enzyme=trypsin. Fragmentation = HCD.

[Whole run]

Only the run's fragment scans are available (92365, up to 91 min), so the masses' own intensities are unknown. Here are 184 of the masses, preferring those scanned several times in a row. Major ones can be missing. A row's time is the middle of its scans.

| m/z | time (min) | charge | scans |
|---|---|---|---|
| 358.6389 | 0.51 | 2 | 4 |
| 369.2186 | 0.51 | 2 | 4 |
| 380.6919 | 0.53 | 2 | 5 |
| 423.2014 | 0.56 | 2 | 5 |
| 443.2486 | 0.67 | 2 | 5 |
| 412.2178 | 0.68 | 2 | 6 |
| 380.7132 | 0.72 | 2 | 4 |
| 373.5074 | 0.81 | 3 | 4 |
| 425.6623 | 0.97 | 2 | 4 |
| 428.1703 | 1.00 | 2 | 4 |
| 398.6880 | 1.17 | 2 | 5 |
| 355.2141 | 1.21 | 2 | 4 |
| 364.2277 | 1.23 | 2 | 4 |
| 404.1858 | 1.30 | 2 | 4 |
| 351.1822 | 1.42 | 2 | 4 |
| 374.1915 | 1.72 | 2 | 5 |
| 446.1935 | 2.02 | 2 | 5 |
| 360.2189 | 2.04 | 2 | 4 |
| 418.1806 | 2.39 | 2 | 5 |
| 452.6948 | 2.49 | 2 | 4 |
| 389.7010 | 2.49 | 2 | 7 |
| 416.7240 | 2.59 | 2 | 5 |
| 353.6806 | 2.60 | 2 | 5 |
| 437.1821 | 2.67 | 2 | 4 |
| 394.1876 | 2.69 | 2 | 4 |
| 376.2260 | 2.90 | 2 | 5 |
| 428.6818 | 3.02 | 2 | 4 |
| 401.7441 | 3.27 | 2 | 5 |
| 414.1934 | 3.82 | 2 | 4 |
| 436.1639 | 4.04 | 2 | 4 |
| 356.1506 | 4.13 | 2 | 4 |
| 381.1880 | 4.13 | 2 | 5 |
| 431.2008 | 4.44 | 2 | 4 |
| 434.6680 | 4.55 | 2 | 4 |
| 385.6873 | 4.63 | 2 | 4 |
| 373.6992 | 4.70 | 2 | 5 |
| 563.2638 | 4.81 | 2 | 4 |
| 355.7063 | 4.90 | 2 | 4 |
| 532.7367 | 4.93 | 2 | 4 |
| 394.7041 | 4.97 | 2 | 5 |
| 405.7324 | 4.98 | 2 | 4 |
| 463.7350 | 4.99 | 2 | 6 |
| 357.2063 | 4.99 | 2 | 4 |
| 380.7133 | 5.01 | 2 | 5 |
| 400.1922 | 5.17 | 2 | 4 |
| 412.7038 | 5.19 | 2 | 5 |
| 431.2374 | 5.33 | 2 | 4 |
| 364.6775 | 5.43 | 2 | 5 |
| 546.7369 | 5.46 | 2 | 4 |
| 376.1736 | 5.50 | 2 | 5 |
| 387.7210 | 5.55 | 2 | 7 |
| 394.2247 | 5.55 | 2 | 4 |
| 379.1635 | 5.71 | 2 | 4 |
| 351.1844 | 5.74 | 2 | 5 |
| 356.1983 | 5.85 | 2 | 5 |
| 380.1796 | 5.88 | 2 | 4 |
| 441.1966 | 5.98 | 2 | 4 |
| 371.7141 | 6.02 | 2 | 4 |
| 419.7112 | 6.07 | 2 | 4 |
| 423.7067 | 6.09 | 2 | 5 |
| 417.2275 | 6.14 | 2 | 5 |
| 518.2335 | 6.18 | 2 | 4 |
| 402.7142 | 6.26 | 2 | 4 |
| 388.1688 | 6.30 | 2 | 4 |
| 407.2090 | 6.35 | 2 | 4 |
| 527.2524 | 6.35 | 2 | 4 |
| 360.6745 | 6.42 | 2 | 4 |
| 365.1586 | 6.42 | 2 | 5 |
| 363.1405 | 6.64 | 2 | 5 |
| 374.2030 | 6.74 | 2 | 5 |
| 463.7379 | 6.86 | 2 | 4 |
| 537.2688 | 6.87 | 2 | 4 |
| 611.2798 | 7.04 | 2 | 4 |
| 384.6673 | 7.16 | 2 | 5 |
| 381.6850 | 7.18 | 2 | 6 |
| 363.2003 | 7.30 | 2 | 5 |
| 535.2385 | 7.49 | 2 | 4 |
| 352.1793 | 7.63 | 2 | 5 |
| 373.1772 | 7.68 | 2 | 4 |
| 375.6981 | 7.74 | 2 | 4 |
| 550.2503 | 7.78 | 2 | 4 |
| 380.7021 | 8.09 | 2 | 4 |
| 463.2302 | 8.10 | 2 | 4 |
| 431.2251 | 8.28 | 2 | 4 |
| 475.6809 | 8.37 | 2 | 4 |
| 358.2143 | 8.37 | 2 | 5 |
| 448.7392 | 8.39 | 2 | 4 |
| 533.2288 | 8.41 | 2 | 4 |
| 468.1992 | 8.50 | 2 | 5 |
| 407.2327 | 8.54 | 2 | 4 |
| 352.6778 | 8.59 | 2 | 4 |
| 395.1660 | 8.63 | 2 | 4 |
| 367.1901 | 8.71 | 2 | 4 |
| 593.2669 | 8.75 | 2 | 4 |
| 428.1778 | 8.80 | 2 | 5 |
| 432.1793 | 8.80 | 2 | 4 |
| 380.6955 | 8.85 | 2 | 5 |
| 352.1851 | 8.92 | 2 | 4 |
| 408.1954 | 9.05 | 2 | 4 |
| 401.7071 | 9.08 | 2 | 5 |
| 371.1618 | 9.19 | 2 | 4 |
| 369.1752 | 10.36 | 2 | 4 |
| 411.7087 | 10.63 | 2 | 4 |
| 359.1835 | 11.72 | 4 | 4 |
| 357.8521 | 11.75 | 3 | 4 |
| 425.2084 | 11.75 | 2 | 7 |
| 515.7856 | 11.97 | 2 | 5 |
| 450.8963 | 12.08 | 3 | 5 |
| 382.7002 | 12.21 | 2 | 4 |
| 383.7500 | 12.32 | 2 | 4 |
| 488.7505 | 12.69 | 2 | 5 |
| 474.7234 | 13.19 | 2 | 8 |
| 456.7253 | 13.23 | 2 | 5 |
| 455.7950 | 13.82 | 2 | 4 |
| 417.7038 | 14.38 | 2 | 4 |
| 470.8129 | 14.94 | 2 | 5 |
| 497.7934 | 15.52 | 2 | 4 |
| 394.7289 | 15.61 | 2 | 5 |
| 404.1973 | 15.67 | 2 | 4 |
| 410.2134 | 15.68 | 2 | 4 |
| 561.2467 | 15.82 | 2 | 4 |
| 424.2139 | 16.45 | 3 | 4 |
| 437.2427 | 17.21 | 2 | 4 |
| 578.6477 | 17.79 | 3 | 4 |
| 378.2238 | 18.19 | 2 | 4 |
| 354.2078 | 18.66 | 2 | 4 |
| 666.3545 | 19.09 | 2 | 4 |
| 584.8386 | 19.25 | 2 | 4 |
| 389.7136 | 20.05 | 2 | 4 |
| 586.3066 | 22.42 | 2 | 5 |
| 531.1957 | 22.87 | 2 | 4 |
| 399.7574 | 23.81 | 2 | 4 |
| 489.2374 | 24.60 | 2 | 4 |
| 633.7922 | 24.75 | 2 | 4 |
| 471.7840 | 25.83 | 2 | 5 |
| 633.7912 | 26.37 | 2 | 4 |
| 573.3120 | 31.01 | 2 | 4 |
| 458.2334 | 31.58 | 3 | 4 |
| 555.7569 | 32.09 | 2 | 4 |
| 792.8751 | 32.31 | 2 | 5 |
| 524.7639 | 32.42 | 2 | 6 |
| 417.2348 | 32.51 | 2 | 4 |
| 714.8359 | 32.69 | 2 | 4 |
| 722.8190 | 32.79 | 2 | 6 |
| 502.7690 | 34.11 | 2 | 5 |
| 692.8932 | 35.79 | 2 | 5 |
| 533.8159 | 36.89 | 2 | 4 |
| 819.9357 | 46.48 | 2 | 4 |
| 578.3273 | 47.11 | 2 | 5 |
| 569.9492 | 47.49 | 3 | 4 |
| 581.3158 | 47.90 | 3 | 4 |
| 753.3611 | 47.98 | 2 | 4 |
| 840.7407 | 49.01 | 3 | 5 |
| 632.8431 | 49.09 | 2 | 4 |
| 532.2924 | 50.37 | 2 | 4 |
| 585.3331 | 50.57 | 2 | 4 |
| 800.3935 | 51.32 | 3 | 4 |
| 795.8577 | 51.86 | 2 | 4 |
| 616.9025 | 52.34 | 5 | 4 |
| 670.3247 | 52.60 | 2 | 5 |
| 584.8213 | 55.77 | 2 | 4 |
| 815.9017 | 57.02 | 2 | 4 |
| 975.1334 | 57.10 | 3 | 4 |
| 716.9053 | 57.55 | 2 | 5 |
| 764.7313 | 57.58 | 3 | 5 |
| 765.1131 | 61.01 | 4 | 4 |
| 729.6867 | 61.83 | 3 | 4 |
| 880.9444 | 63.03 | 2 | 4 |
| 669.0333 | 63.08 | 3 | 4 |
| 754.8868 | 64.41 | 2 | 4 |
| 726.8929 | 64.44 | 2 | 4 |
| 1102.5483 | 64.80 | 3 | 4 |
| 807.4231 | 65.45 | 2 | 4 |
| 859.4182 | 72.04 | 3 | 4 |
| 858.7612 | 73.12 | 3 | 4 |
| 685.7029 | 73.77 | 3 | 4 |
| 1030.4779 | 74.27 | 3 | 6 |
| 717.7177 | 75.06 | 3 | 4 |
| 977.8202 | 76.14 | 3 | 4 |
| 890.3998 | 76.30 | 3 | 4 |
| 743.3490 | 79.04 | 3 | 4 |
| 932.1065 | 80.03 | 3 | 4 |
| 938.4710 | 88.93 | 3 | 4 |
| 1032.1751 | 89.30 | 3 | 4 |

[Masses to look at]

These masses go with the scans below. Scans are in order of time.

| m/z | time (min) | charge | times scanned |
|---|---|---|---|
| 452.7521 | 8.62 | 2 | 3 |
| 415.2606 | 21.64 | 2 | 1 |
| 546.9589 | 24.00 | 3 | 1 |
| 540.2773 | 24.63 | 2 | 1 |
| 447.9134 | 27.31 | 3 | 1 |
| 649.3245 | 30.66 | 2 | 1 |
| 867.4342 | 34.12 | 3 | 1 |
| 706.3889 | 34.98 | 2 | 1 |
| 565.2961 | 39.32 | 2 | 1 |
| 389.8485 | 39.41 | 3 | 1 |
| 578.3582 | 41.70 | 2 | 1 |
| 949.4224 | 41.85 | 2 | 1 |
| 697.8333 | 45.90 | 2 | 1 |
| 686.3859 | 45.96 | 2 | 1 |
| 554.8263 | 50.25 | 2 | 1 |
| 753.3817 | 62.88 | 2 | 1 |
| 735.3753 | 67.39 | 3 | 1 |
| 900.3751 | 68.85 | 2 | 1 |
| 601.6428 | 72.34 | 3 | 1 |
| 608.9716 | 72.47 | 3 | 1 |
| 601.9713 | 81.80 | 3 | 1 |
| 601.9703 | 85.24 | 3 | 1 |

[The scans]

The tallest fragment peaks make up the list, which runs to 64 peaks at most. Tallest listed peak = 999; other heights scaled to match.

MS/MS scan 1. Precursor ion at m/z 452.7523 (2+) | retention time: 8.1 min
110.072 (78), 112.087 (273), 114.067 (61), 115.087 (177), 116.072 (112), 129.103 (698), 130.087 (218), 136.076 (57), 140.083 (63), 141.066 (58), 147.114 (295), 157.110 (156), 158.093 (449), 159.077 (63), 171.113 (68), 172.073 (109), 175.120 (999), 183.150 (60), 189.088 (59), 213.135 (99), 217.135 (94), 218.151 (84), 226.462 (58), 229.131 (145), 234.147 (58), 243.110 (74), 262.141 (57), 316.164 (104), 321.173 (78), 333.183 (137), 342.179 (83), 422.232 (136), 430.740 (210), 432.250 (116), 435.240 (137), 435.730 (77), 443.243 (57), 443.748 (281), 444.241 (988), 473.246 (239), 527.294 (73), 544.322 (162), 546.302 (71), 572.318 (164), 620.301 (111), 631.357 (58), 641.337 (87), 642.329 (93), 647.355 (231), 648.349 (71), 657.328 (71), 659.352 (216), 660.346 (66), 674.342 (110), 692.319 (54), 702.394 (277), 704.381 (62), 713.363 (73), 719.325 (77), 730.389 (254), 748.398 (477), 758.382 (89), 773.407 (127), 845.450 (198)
Top hit: RTTNVSAR
Reliability: very high
Identified fragments: 112.087 = R-NH3 immonium; 141.066 = int(SA-H2O); 157.110 = y1-H2O; 158.093 = y1-NH3; 159.077 = int(SA); 175.120 = y1; 229.131 = y2-NH3; 316.164 = y3-NH3; 321.173 = b6-H2O²⁺; 342.179 = b3-NH3; 443.748 = precursor-H2O²⁺; 444.241 = precursor-NH3²⁺; 473.246 = b4; 544.322 = a5; 546.302 = y5; 572.318 = b5; 631.357 = a6; 641.337 = b6-H2O; 642.329 = b6-NH3; 647.355 = y6; 659.352 = b6; 702.394 = a7; 713.363 = b7-NH3; 730.389 = b7; 748.398 = y7

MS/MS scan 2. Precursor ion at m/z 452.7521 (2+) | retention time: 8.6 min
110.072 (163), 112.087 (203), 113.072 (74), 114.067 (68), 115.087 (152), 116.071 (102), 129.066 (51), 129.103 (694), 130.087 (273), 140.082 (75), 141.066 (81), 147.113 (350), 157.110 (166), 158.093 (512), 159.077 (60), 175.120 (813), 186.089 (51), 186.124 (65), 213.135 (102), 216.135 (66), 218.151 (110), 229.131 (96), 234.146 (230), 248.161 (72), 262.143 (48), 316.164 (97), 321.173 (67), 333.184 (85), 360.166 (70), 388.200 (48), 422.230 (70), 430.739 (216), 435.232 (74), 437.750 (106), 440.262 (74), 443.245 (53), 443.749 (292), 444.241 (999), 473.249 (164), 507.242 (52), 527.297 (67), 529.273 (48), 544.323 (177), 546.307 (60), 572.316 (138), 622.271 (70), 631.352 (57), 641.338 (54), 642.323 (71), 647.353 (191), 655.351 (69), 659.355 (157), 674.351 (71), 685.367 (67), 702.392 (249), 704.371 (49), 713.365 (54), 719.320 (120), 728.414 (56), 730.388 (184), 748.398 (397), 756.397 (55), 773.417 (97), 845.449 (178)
The same precursor as scan 1. Recurring here: scan 1's b4, b5, b6, b7, y1, y5, y6 and y7.
Top hit: RTTNVSAR
Reliability: very high
Identified fragments: 112.087 = R-NH3 immonium; 141.066 = int(SA-H2O); 157.110 = y1-H2O; 158.093 = y1-NH3; 159.077 = int(SA); 175.120 = y1; 229.131 = y2-NH3; 316.164 = y3-NH3; 321.173 = b6-H2O²⁺; 333.184 = y3; 443.749 = precursor-H2O²⁺; 444.241 = precursor-NH3²⁺; 473.249 = b4; 529.273 = y5-NH3; 544.323 = a5; 546.307 = y5; 572.316 = b5; 631.352 = a6; 641.338 = b6-H2O; 642.323 = b6-NH3; 647.353 = y6; 659.355 = b6; 702.392 = a7; 713.365 = b7-NH3; 730.388 = b7; 748.398 = y7

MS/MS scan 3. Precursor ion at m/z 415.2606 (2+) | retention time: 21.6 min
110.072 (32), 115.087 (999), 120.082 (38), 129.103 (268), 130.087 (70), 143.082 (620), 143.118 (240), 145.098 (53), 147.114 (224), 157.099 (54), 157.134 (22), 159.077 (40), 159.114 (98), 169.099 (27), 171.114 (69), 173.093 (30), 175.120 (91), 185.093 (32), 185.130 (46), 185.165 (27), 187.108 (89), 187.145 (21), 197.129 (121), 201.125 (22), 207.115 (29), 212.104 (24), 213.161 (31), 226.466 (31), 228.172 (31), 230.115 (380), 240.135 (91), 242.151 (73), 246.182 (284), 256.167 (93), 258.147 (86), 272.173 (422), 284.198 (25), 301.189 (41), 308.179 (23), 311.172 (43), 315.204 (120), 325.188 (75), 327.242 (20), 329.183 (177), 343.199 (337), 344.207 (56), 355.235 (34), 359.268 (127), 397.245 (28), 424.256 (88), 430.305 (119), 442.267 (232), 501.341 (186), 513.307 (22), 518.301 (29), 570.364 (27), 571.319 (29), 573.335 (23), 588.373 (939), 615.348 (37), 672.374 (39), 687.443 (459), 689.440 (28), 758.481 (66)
Top hit: AAVSAALVK
Reliability: very high
Identified fragments: 115.087 = a2; 129.103 = y1-H2O; 130.087 = y1-NH3; 143.082 = b2; 143.118 = int(AV-CO); 147.114 = y1; 157.134 = int(AL-CO); 159.077 = int(SA); 159.114 = int(VS-CO); 169.099 = int(VS-H2O); 171.114 = int(AV); 185.130 = int(AL); 185.165 = int(LV-CO); 187.108 = int(VS); 212.104 = int(SAA-H2O); 213.161 = int(LV); 228.172 = y2-H2O; 230.115 = int(SAA); 240.135 = int(AVS-H2O); 242.151 = b3; 246.182 = y2; 256.167 = int(AAL); 258.147 = int(AVS); 284.198 = int(ALV); 301.189 = a4; 311.172 = b4-H2O; 329.183 = b4; 343.199 = int(SAAL); 355.235 = int(AALV); 359.268 = y3; 430.305 = y4; 501.341 = y5; 570.364 = y6-H2O; 588.373 = y6; 687.443 = y7; 758.481 = y8

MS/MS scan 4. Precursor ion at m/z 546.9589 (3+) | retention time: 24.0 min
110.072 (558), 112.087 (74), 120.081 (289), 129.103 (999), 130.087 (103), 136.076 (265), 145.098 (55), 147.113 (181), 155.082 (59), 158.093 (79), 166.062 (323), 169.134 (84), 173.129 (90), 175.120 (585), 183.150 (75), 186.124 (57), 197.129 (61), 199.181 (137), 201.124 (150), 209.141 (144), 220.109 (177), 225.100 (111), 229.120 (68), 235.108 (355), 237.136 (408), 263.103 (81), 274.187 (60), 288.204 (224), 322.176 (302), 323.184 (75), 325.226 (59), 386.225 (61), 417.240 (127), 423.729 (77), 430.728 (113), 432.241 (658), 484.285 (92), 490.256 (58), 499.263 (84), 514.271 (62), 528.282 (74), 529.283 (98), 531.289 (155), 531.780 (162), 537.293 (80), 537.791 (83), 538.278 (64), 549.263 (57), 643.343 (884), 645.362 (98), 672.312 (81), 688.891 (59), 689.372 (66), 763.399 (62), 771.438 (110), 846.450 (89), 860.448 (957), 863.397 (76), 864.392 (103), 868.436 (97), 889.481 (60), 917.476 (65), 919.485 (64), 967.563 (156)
Top hit: DFSHGKPVKPEELR
Reliability: very high
Identified fragments: 110.072 = H immonium; 112.087 = R-NH3 immonium; 120.081 = F immonium; 158.093 = y1-NH3; 175.120 = y1; 235.108 = a2; 263.103 = b2; 288.204 = y2; 322.176 = y5²⁺; 323.184 = int(HGK); 325.226 = int(KPV); 386.225 = y6²⁺; 484.285 = y8²⁺; 490.256 = b9-NH3²⁺; 528.282 = y4-H2O; 643.343 = y5; 672.312 = b6; 688.891 = y12²⁺; 771.438 = y6; 868.436 = b8; 967.563 = y8

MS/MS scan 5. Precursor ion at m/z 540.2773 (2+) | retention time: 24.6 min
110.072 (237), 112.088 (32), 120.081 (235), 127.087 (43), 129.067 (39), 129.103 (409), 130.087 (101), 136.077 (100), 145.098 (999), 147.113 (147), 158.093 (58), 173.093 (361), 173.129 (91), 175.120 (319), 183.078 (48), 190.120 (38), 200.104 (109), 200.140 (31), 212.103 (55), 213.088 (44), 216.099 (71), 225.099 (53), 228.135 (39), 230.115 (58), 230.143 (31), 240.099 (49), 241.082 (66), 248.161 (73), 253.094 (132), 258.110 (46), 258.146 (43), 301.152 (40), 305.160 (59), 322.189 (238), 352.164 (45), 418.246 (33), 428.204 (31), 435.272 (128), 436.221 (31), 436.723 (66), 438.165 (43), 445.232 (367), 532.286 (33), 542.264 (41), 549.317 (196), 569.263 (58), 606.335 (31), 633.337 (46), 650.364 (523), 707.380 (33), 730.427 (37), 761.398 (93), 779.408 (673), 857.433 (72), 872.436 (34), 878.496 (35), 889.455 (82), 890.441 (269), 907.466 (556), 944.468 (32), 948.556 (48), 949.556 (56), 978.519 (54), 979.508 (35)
Top hit: TAQETNLFR
Reliability: very high
Identified fragments: 112.088 = R-NH3 immonium; 120.081 = F immonium; 145.098 = a2; 158.093 = y1-NH3; 173.093 = b2; 175.120 = y1; 200.104 = int(AQ); 200.140 = int(NL-CO); 216.099 = int(TN); 228.135 = int(NL); 230.115 = int(QE-CO); 240.099 = int(QE-H2O); 258.110 = int(QE); 301.152 = b3; 305.160 = y2-NH3; 322.189 = y2; 418.246 = y3-NH3; 435.272 = y3; 445.232 = y7-H2O²⁺; 532.286 = y4-NH3; 549.317 = y4; 633.337 = y5-NH3; 650.364 = y5; 761.398 = y6-H2O; 779.408 = y6; 889.455 = y7-H2O; 890.441 = y7-NH3; 907.466 = y7

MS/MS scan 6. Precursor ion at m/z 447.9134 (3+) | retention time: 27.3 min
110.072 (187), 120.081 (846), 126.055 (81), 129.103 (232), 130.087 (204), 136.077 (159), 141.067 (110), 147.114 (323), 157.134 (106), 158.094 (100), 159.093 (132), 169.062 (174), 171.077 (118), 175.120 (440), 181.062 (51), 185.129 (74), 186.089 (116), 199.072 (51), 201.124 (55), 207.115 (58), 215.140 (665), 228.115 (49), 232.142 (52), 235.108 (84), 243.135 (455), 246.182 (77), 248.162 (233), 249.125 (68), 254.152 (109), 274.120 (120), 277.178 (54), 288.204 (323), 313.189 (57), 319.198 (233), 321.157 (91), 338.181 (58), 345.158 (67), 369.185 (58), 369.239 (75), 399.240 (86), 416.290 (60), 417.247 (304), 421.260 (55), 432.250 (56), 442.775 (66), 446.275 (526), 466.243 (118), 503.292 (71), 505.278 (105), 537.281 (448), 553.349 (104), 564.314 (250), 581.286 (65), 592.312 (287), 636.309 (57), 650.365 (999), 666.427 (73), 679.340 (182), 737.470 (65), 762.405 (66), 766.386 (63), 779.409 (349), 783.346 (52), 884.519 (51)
Top hit: ANQGSFALHVAVK
Reliability: very high
Identified fragments: 110.072 = H immonium; 120.081 = F immonium; 129.103 = y1-H2O; 130.087 = y1-NH3; 147.114 = y1; 158.094 = a2; 169.062 = b2-NH3; 186.089 = b2; 246.182 = y2; 277.178 = y5²⁺; 369.239 = y7²⁺; 416.290 = y4; 421.260 = int(ALHV); 442.775 = y8²⁺; 553.349 = y5; 666.427 = y6; 737.470 = y7

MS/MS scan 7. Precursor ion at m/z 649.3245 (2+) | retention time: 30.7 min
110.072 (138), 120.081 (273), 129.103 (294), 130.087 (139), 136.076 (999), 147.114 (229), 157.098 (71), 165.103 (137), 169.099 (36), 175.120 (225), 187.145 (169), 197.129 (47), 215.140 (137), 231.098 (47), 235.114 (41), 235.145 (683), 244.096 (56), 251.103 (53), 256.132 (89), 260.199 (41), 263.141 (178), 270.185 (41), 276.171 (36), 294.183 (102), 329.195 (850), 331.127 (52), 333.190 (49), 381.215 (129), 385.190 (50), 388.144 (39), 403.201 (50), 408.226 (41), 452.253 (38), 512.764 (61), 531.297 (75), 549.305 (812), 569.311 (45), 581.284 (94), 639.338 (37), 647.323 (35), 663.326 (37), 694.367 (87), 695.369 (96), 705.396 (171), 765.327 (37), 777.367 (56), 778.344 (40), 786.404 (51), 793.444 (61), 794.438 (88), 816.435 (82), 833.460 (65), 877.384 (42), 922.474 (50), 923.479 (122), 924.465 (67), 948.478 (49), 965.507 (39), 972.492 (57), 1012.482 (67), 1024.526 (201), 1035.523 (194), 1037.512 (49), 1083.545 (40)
Top hit: VYSDQGVPASFK
Reliability: very high
Identified fragments: 120.081 = F immonium; 129.103 = y1-H2O; 130.087 = y1-NH3; 136.076 = Y immonium; 147.114 = y1; 157.098 = int(GV); 169.099 = int(PA); 197.129 = int(VP); 235.145 = a2; 244.096 = int(DQ); 251.103 = int(YS); 256.132 = int(PAS); 263.141 = b2; 276.171 = y2-H2O; 294.183 = y2; 331.127 = int(SDQ); 381.215 = y3; 403.201 = int(PASF); 408.226 = y8-H2O²⁺; 452.253 = y4; 531.297 = y5-H2O; 549.305 = y5; 705.396 = y7; 816.435 = y8-NH3; 833.460 = y8; 948.478 = y9; 1035.523 = y10

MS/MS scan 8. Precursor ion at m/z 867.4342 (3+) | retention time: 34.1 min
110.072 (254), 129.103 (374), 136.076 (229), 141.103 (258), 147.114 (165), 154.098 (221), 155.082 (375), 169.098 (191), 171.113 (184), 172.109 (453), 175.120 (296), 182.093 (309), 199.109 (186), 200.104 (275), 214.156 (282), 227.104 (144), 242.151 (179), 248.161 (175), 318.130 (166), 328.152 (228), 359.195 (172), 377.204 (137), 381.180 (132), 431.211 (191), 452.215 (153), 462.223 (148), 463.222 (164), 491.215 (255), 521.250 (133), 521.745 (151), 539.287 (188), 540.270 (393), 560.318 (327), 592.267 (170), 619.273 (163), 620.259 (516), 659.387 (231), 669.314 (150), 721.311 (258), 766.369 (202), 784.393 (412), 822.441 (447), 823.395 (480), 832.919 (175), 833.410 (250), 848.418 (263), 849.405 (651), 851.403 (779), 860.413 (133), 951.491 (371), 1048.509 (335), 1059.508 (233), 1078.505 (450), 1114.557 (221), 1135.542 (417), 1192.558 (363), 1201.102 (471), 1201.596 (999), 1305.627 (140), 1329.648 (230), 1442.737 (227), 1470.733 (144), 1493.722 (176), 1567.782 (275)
Top hit: QAPTGTGTHHAVLQSYEYVSQGLR
Reliability: very high
Identified fragments: 110.072 = H immonium; 136.076 = Y immonium; 172.109 = a2; 175.120 = y1; 182.093 = b2-H2O; 200.104 = b2; 381.180 = b4-NH3; 521.250 = b11-H2O²⁺; 521.745 = b11-NH3²⁺; 560.318 = y5; 659.387 = y6; 851.403 = b9; 951.491 = y8; 1059.508 = b11; 1114.557 = y9; 1201.102 = y22²⁺; 1201.596 = y10; 1329.648 = y11; 1442.737 = y12

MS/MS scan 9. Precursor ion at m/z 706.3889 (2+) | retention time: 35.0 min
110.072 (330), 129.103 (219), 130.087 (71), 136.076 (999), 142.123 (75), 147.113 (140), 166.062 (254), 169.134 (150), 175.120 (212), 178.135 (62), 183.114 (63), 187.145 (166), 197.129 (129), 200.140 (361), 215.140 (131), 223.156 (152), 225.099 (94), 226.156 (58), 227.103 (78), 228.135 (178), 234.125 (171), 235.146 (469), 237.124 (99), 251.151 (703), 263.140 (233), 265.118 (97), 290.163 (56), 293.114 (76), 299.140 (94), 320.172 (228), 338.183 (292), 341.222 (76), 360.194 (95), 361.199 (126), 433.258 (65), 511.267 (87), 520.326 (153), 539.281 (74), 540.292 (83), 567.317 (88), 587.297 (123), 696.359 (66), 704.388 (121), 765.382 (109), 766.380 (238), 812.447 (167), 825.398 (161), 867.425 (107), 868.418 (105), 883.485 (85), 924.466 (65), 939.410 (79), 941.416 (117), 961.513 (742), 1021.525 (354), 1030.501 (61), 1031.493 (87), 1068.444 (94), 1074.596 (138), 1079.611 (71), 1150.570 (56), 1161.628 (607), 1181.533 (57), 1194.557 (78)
Top hit: LHSLPTQDFVVR
Reliability: high
Identified fragments: 110.072 = H immonium; 175.120 = y1; 223.156 = a2; 251.151 = b2; 320.172 = b3-H2O; 338.183 = b3; 433.258 = b4-H2O; 520.326 = y4; 961.513 = y8; 1074.596 = y9; 1161.628 = y10

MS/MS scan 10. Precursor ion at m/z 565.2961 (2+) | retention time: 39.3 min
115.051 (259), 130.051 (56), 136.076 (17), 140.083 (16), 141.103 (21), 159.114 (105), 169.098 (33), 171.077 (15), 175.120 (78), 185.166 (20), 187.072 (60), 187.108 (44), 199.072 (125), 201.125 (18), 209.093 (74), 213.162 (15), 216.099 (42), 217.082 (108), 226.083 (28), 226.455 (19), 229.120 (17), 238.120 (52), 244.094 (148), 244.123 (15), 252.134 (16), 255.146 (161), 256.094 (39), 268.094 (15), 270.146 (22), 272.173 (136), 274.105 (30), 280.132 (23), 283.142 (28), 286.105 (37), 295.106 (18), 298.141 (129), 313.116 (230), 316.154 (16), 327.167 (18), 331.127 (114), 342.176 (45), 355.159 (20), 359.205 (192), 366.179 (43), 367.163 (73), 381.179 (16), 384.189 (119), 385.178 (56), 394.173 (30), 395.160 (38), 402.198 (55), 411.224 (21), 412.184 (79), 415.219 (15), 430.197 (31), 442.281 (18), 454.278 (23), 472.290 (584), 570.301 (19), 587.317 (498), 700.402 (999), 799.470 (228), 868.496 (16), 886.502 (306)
Top hit: GGESVLDLSPR
Reliability: very high
Identified fragments: 115.051 = b2; 159.114 = int(SV-CO); 169.098 = int(SV-H2O); 175.120 = y1; 185.166 = int(VL-CO); 187.072 = int(GE); 187.108 = int(SV); 199.072 = int(ES-H2O); 201.125 = int(LS); 213.162 = int(VL); 216.099 = a3; 217.082 = int(ES); 226.083 = b3-H2O; 229.120 = int(LD); 244.094 = b3; 255.146 = y2-NH3; 256.094 = int(GES-H2O); 272.173 = y2; 274.105 = int(GES); 298.141 = int(ESV-H2O); 313.116 = b4-H2O; 316.154 = int(ESV); 331.127 = b4; 342.176 = y3-NH3; 359.205 = y3; 402.198 = a5; 412.184 = b5-H2O; 415.219 = int(SVLD); 430.197 = b5; 454.278 = y4-H2O; 472.290 = y4; 587.317 = y5; 700.402 = y6; 799.470 = y7; 868.496 = y8-H2O; 886.502 = y8

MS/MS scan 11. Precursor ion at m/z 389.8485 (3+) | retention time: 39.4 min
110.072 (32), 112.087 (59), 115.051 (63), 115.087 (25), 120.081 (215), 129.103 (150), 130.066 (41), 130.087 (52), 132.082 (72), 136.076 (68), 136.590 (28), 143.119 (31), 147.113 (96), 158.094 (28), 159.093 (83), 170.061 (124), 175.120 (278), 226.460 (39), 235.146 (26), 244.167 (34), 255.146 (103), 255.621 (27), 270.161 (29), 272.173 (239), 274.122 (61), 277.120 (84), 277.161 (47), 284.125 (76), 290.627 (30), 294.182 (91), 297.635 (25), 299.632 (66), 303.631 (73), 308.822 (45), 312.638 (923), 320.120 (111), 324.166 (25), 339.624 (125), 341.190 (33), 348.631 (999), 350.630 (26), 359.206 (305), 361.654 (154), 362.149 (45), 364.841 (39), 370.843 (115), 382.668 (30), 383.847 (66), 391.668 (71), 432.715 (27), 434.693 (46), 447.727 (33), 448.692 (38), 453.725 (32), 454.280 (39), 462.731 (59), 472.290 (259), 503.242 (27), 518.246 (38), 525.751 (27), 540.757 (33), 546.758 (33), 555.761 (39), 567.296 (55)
Compared with scan 10, this peptide measures about 37.95 Da heavier. Recurring here: scan 10's b2, y1, y2, y3 and y4.
Top hit: GGESVLDLSPR, carrying a calcium ion in place of two protons (+37.947 Da) at an undetermined site
Reliability: high
Identified fragments: 112.087 = R-NH3 immonium; 115.051 = b2; 136.590 = y2²⁺; 158.094 = y1-NH3; 175.120 = y1; 255.146 = y2-NH3; 272.173 = y2; 308.822 = y8³⁺; 359.206 = y3; 370.843 = y10³⁺; 383.847 = precursor-H2O³⁺; 453.725 = y8-H2O²⁺; 454.280 = y4-H2O; 462.731 = y8²⁺; 472.290 = y4; 518.246 = y9-H2O²⁺; 546.758 = y10-H2O²⁺; 555.761 = y10²⁺

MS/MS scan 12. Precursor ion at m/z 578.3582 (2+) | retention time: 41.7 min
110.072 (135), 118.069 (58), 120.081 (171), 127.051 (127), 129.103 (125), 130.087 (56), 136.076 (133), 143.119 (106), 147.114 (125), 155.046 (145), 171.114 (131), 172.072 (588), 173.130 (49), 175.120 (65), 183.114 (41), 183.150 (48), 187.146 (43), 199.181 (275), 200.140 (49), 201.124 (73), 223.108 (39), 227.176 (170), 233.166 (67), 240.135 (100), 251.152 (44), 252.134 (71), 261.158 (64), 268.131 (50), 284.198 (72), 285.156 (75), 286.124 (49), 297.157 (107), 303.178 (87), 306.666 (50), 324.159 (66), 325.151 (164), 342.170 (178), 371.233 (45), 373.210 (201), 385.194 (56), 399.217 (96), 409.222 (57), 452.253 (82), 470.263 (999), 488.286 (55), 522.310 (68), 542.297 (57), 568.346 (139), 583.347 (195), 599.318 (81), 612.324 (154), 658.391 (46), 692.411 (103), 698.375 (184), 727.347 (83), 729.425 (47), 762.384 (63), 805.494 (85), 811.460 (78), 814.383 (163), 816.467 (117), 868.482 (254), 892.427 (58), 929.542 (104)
Top hit: LLLSAVAAQAAK
Reliability: high
Identified fragments: 129.103 = y1-H2O; 130.087 = y1-NH3; 147.114 = y1; 199.181 = a2; 200.140 = y2-H2O; 201.124 = y2-NH3; 227.176 = b2; 488.286 = y5; 542.297 = y6-NH3; 658.391 = y7; 729.425 = y8; 816.467 = y9; 929.542 = y10
Probable co-eluting peptide: GNLGIDLPPEK [z=2] - 172.072 = b2; 285.156 = b3; 373.210 = y3; 470.263 = y4; 583.347 = y5; 698.375 = y6; 811.460 = y7; 868.482 = y8

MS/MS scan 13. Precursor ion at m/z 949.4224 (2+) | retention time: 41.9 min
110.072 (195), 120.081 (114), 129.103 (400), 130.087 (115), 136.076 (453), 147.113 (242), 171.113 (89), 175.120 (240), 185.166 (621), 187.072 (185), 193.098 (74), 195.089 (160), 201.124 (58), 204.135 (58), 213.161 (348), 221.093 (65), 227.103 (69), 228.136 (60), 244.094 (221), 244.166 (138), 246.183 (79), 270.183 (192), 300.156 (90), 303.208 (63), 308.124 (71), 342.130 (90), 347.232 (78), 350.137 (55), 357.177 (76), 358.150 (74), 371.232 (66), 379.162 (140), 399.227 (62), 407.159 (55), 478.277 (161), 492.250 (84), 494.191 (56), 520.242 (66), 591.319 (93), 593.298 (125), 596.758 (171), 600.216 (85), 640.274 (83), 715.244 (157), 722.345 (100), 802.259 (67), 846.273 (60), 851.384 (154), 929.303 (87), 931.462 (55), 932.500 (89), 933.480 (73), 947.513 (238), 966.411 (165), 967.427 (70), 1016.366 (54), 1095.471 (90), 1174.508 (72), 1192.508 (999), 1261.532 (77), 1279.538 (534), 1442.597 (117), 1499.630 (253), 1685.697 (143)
Top hit: unassigned

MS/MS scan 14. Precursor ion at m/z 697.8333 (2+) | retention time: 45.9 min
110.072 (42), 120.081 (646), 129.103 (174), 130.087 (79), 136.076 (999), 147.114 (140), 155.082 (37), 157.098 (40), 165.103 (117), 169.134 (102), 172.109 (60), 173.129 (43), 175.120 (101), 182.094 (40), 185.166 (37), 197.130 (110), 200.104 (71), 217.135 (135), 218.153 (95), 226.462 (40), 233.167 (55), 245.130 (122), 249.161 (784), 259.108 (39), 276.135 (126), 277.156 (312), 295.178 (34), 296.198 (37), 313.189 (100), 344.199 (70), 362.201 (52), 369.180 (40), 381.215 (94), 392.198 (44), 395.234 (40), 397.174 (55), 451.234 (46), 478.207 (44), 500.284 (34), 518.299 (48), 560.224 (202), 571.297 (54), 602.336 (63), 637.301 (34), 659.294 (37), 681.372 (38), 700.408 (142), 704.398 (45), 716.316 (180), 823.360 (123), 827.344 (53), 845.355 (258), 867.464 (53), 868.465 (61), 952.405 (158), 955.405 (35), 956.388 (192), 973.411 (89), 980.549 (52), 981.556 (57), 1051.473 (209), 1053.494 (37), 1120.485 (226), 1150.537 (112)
Top hit: FPVVEGEADEFR
Reliability: very high
Identified fragments: 120.081 = F immonium; 175.120 = y1; 217.135 = a2; 245.130 = b2; 296.198 = int(PVV); 344.199 = b3; 451.234 = y3; 637.301 = y5; 823.360 = y7; 952.405 = y8; 1051.473 = y9; 1150.537 = y10

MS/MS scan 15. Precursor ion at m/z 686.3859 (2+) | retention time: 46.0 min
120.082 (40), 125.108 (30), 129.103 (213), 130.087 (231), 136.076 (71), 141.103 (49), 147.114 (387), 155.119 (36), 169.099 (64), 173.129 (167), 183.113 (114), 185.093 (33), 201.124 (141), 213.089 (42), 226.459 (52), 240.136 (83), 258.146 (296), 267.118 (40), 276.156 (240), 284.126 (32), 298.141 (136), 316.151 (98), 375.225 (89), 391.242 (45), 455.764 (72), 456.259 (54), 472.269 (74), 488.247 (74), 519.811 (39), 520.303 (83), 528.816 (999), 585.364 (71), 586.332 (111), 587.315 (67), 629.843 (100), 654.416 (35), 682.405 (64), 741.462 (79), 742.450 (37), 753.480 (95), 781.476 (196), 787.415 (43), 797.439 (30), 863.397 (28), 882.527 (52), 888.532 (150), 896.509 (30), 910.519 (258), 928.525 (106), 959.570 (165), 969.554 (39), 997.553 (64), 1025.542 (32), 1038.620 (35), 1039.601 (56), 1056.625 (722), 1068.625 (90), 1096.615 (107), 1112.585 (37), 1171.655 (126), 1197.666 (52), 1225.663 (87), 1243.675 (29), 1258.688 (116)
Top hit: LSDPAFRPLVEK
Reliability: very high
Identified fragments: 120.082 = F immonium; 129.103 = y1-H2O; 130.087 = y1-NH3; 141.103 = int(PA-CO); 147.114 = y1; 169.099 = int(PA); 173.129 = a2; 183.113 = b2-H2O; 185.093 = int(DP-CO); 201.124 = b2; 213.089 = int(DP); 258.146 = y2-H2O; 276.156 = y2; 284.126 = int(DPA); 298.141 = b3-H2O; 316.151 = b3; 375.225 = y3; 472.269 = int(PAFR); 519.811 = y9-H2O²⁺; 520.303 = y9-NH3²⁺; 528.816 = y9²⁺; 585.364 = y5; 586.332 = y10²⁺; 629.843 = y11²⁺; 682.405 = int(PAFRPL); 741.462 = y6; 787.415 = b7; 888.532 = y7; 959.570 = y8; 969.554 = a9; 997.553 = b9; 1038.620 = y9-H2O; 1039.601 = y9-NH3; 1056.625 = y9; 1068.625 = a10; 1096.615 = b10; 1171.655 = y10; 1197.666 = a11; 1225.663 = b11; 1258.688 = y11

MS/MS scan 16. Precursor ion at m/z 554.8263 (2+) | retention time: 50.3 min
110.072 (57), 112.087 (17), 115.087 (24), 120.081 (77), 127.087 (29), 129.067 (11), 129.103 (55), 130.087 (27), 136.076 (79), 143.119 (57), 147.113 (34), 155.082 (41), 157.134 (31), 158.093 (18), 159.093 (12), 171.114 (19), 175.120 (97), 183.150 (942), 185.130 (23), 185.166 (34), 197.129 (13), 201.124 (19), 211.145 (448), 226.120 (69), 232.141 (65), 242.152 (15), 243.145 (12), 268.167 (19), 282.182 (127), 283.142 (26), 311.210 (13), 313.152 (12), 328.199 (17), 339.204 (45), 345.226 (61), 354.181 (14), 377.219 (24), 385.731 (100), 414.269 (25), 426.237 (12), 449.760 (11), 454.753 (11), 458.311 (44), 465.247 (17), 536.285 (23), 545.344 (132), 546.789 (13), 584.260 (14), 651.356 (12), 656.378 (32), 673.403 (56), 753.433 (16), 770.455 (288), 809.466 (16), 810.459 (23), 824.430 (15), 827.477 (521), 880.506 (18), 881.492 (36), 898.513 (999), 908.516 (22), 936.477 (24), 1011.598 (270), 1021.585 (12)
Top hit: PLAGPQSIIGR
Reliability: very high
Identified fragments: 112.087 = R-NH3 immonium; 127.087 = int(GP-CO); 129.067 = int(AG); 143.119 = int(IG-CO); 155.082 = int(GP); 157.134 = int(LA-CO); 158.093 = y1-NH3; 171.114 = int(IG); 175.120 = y1; 183.150 = a2; 185.130 = int(LA); 201.124 = int(SI); 211.145 = b2; 226.120 = int(PQ); 232.141 = y2; 242.152 = int(LAG); 282.182 = b3; 283.142 = int(GPQ); 311.210 = a4; 313.152 = int(PQS); 328.199 = y3-NH3; 339.204 = b4; 345.226 = y3; 354.181 = int(AGPQ); 377.219 = y7-NH3²⁺; 385.731 = y7²⁺; 426.237 = int(PQSI); 449.760 = y9²⁺; 458.311 = y4; 545.344 = y5; 656.378 = y6-NH3; 673.403 = y6; 753.433 = y7-NH3; 770.455 = y7; 809.466 = y8-H2O; 827.477 = y8; 880.506 = y9-H2O; 881.492 = y9-NH3; 898.513 = y9; 1011.598 = y10

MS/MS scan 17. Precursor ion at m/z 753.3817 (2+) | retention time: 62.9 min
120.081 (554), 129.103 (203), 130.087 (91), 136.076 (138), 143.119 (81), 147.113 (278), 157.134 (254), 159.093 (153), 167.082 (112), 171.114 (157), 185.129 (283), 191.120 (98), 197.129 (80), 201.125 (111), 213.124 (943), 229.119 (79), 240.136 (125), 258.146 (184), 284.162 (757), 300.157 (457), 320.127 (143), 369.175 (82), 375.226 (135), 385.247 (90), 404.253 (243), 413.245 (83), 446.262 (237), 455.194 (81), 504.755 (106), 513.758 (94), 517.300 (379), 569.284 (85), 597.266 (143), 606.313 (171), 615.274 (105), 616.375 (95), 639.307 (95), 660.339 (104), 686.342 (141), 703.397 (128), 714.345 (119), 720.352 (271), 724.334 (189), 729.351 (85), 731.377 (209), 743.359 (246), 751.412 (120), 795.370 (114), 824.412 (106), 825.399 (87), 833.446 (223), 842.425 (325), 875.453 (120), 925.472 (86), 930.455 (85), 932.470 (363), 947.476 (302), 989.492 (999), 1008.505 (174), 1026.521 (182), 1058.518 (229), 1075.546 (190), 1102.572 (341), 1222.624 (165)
Top hit: [Acetyl]-AVAFQNVNSESGLK
Reliability: very high
Identified fragments: 120.081 = F immonium; 129.103 = y1-H2O; 130.087 = y1-NH3; 147.113 = y1; 185.129 = a2; 213.124 = b2; 240.136 = int(SGL-H2O); 258.146 = int(SGL); 284.162 = b3; 404.253 = y4; 833.446 = y8; 930.455 = y9-NH3; 947.476 = y9; 1058.518 = y10-NH3; 1075.546 = y10; 1222.624 = y11

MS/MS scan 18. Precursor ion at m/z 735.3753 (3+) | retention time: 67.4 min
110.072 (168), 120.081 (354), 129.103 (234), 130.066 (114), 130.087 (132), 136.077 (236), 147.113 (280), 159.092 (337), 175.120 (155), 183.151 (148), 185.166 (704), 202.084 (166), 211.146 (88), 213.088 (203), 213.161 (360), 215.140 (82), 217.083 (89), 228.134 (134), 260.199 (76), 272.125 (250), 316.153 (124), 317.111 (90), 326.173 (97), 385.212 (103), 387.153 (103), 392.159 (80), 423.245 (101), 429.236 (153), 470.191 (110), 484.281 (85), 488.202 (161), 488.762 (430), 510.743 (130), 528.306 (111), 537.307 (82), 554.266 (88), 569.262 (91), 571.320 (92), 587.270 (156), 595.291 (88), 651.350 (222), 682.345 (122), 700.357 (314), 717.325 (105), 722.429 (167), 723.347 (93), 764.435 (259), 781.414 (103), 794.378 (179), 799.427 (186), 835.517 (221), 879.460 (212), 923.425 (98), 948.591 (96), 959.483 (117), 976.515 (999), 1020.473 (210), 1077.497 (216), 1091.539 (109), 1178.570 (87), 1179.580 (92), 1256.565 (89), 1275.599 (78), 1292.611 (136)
Top hit: LVTDVGDVINSDPDINNYLK
Reliability: very high
Identified fragments: 129.103 = y1-H2O; 130.087 = y1-NH3; 136.077 = Y immonium; 147.113 = y1; 185.166 = a2; 202.084 = int(NS); 213.088 = int(DP); 213.161 = b2; 217.083 = int(TD); 228.134 = int(IN); 260.199 = y2; 272.125 = int(DVG); 316.153 = int(VTD); 317.111 = int(NSD); 326.173 = int(PDI); 385.212 = int(GDVI); 387.153 = int(DVGD); 392.159 = int(NNY); 429.236 = b4; 488.762 = y8²⁺; 528.306 = b5; 537.307 = y4; 651.350 = y5; 682.345 = b7-H2O; 700.357 = b7; 717.325 = int(PDINNY); 764.435 = y6; 781.414 = b8-H2O; 799.427 = b8; 879.460 = y7; 959.483 = y8-NH3; 976.515 = y8; 1091.539 = y9; 1178.570 = y10; 1179.580 = y10 13C; 1275.599 = y11-NH3; 1292.611 = y11

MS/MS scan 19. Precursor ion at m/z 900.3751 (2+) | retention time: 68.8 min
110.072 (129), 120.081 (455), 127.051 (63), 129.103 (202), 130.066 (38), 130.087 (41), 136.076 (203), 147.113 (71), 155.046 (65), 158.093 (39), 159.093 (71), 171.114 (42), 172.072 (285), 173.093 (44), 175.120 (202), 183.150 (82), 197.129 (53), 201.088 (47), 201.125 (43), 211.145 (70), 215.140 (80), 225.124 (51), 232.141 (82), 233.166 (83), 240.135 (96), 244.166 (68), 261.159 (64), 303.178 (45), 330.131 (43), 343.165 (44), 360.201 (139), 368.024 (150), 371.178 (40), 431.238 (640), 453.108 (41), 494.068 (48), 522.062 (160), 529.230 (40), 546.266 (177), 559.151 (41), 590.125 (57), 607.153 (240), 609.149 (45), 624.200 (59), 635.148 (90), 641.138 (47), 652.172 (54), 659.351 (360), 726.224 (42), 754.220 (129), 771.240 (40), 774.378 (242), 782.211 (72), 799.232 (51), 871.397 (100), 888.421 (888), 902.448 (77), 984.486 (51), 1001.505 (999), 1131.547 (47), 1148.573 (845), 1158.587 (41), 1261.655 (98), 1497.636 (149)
Top hit: no reliable match

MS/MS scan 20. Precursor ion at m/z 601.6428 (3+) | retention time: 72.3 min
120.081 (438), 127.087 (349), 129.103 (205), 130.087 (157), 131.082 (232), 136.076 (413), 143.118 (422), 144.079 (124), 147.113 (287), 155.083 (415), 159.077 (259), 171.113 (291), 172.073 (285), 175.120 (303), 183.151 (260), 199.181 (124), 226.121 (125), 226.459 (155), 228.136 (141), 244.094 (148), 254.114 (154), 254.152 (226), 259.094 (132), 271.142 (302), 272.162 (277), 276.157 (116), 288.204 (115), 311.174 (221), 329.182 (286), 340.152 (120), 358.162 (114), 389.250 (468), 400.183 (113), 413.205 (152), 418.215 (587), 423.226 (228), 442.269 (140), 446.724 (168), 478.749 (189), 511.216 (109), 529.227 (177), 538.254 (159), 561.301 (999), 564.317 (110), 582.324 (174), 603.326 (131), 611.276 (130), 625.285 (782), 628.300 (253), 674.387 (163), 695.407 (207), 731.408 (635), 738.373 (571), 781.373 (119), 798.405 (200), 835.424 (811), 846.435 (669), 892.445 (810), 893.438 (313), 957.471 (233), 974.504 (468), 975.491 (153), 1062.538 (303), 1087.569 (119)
Top hit: NGVEEVLGLGPLSDFEK
Reliability: very high
Identified fragments: 120.081 = F immonium; 127.087 = int(GP-CO); 129.103 = y1-H2O; 130.087 = y1-NH3; 143.118 = int(LG-CO); 144.079 = a2; 147.113 = y1; 155.083 = int(GP); 171.113 = int(LG); 172.073 = b2; 228.136 = int(GLG); 254.114 = b3-NH3; 259.094 = int(EE); 271.142 = b3; 276.157 = y2; 340.152 = int(VEE-H2O); 358.162 = int(VEE); 400.183 = b4; 413.205 = int(PLSD); 418.215 = y7²⁺; 423.226 = y3; 446.724 = y8²⁺; 511.216 = b5-H2O; 529.227 = b5; 538.254 = y4; 611.276 = b6-NH3; 625.285 = y5; 628.300 = b6; 738.373 = y6; 781.373 = b8-NH3; 798.405 = b8; 835.424 = y7; 892.445 = y8

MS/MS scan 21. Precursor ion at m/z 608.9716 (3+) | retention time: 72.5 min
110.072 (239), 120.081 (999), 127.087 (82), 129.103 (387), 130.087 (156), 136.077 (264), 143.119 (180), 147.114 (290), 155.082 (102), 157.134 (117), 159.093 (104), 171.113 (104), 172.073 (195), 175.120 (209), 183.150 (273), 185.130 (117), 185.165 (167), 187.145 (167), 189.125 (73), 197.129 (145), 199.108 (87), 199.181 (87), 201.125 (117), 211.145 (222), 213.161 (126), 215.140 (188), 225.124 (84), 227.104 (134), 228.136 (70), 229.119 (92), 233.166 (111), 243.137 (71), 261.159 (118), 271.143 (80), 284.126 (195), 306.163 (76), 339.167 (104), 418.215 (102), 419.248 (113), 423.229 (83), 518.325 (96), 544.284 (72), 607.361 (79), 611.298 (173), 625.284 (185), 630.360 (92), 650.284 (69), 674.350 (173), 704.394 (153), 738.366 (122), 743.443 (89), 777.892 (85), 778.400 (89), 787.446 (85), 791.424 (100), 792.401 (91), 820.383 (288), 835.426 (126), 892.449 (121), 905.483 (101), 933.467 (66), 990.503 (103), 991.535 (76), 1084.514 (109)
Against scan 20, this peptide measures about 21.99 Da heavier. Shared peaks include that scan's b3, y1, y3, y5, y6, y7, y7²⁺ and y8. Moved by the same mass: scan 20's b6 to 650.284, b8 to 820.383.
Top hit: NGVEEVLGLGPLSDFEK plus a sodium ion in place of a proton (+21.982 Da), site not determined
Reliability: high
Identified fragments: 120.081 = F immonium; 129.103 = y1-H2O; 130.087 = y1-NH3; 147.114 = y1; 172.073 = b2; 228.136 = int(GLG); 271.143 = b3; 418.215 = y7²⁺; 423.229 = y3; 625.284 = y5; 650.284 = b6; 738.366 = y6; 777.892 = y14²⁺; 778.400 = y14²⁺ 13C; 820.383 = b8; 835.426 = y7; 892.449 = y8; 933.467 = b9; 990.503 = b10

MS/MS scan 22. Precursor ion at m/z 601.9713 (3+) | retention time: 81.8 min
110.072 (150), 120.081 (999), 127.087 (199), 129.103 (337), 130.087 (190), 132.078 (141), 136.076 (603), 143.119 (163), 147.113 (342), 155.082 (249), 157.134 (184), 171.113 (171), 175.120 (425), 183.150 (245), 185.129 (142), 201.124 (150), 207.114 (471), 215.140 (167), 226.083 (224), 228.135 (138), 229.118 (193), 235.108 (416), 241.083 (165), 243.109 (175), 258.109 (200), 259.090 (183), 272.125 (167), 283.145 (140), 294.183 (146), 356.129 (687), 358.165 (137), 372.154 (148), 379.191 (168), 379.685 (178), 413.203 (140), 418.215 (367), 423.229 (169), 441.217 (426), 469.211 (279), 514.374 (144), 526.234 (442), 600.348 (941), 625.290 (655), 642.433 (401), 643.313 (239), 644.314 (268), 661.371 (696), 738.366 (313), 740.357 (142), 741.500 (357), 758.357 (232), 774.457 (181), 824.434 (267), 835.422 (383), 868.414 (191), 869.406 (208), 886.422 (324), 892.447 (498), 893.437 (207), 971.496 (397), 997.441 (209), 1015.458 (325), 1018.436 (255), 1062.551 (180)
Relative to scan 20, the neutral mass is about 0.99 Da heavier. Recurring here: scan 20's y1, y3, y5, y6, y7, y7²⁺ and y8. Shifted by that mass: that scan's b3 to 272.125.
Top hit: N[Deamidated]GVEEVLGLGPLSDFEK
Reliability: high
Identified fragments: 120.081 = F immonium; 129.103 = y1-H2O; 130.087 = y1-NH3; 147.113 = y1; 228.135 = int(GLG); 272.125 = b3; 358.165 = int(VEE); 413.203 = int(PLSD); 418.215 = y7²⁺; 423.229 = y3; 625.290 = y5; 738.366 = y6; 835.422 = y7; 892.447 = y8; 1062.551 = y10

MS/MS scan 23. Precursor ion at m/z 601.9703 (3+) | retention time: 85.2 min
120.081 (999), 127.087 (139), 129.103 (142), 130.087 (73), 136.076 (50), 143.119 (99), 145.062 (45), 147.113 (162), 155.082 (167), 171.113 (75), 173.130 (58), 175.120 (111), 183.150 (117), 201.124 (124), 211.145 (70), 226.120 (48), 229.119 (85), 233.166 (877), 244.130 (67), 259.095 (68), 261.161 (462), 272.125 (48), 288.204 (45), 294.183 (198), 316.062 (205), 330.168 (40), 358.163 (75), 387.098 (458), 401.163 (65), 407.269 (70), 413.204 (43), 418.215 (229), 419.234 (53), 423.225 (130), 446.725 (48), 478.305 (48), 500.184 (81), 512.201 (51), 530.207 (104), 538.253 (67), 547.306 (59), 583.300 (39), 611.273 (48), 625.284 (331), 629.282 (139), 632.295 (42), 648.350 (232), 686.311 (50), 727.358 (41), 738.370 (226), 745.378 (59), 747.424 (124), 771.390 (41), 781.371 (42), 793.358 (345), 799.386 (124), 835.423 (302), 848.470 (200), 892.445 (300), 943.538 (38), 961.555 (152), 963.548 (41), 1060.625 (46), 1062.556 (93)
The same precursor as scan 22, but 3 min later. Shared peaks include that scan's y1, y3, y5, y6, y7, y7²⁺, y8 and y10.
Top hit: N[Deamidated]GVEEVLGLGPLSDFEK
Reliability: very high
Identified fragments: 120.081 = F immonium; 127.087 = int(GP-CO); 129.103 = y1-H2O; 130.087 = y1-NH3; 143.119 = int(LG-CO); 145.062 = a2; 147.113 = y1; 155.082 = int(GP); 171.113 = int(LG); 173.130 = int(LS-CO); 183.150 = int(PL-CO); 201.124 = int(LS); 211.145 = int(PL); 229.119 = int(VE); 244.130 = a3; 259.095 = int(EE); 272.125 = b3; 358.163 = int(VEE); 413.204 = int(PLSD); 418.215 = y7²⁺; 423.225 = y3; 446.725 = y8²⁺; 512.201 = b5-H2O; 530.207 = b5; 538.253 = y4; 611.273 = b6-H2O; 625.284 = y5; 629.282 = b6; 738.370 = y6; 771.390 = a8; 781.371 = b8-H2O; 799.386 = b8; 835.423 = y7; 892.445 = y8; 1062.556 = y10

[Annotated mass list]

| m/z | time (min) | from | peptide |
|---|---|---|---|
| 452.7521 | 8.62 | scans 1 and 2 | RTTNVSAR |
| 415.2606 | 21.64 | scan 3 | AAVSAALVK |
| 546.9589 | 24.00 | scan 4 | DFSHGKPVKPEELR |
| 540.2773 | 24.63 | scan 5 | TAQETNLFR |
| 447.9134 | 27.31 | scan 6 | ANQGSFALHVAVK |
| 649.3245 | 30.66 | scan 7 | VYSDQGVPASFK |
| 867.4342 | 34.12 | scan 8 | QAPTGTGTHHAVLQSYEYVSQGLR |
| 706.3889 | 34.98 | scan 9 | LHSLPTQDFVVR |
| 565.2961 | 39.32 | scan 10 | GGESVLDLSPR |
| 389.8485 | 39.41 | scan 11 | GGESVLDLSPR plus a calcium ion in place of two protons (+37.947 Da), site not determined |
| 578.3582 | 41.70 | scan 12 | LLLSAVAAQAAK |
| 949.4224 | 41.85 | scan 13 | no label |
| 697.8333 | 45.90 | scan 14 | FPVVEGEADEFR |
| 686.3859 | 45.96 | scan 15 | LSDPAFRPLVEK |
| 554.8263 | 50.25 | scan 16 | PLAGPQSIIGR |
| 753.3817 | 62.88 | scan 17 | [Acetyl]-AVAFQNVNSESGLK |
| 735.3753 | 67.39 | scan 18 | LVTDVGDVINSDPDINNYLK |
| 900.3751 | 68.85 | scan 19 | no label |
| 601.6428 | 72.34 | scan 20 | NGVEEVLGLGPLSDFEK |
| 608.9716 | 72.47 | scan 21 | NGVEEVLGLGPLSDFEK and a sodium ion in place of a proton (+21.982 Da), position not fixed by the fragments |
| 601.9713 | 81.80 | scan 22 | N[Deamidated]GVEEVLGLGPLSDFEK |
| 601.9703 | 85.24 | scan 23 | N[Deamidated]GVEEVLGLGPLSDFEK |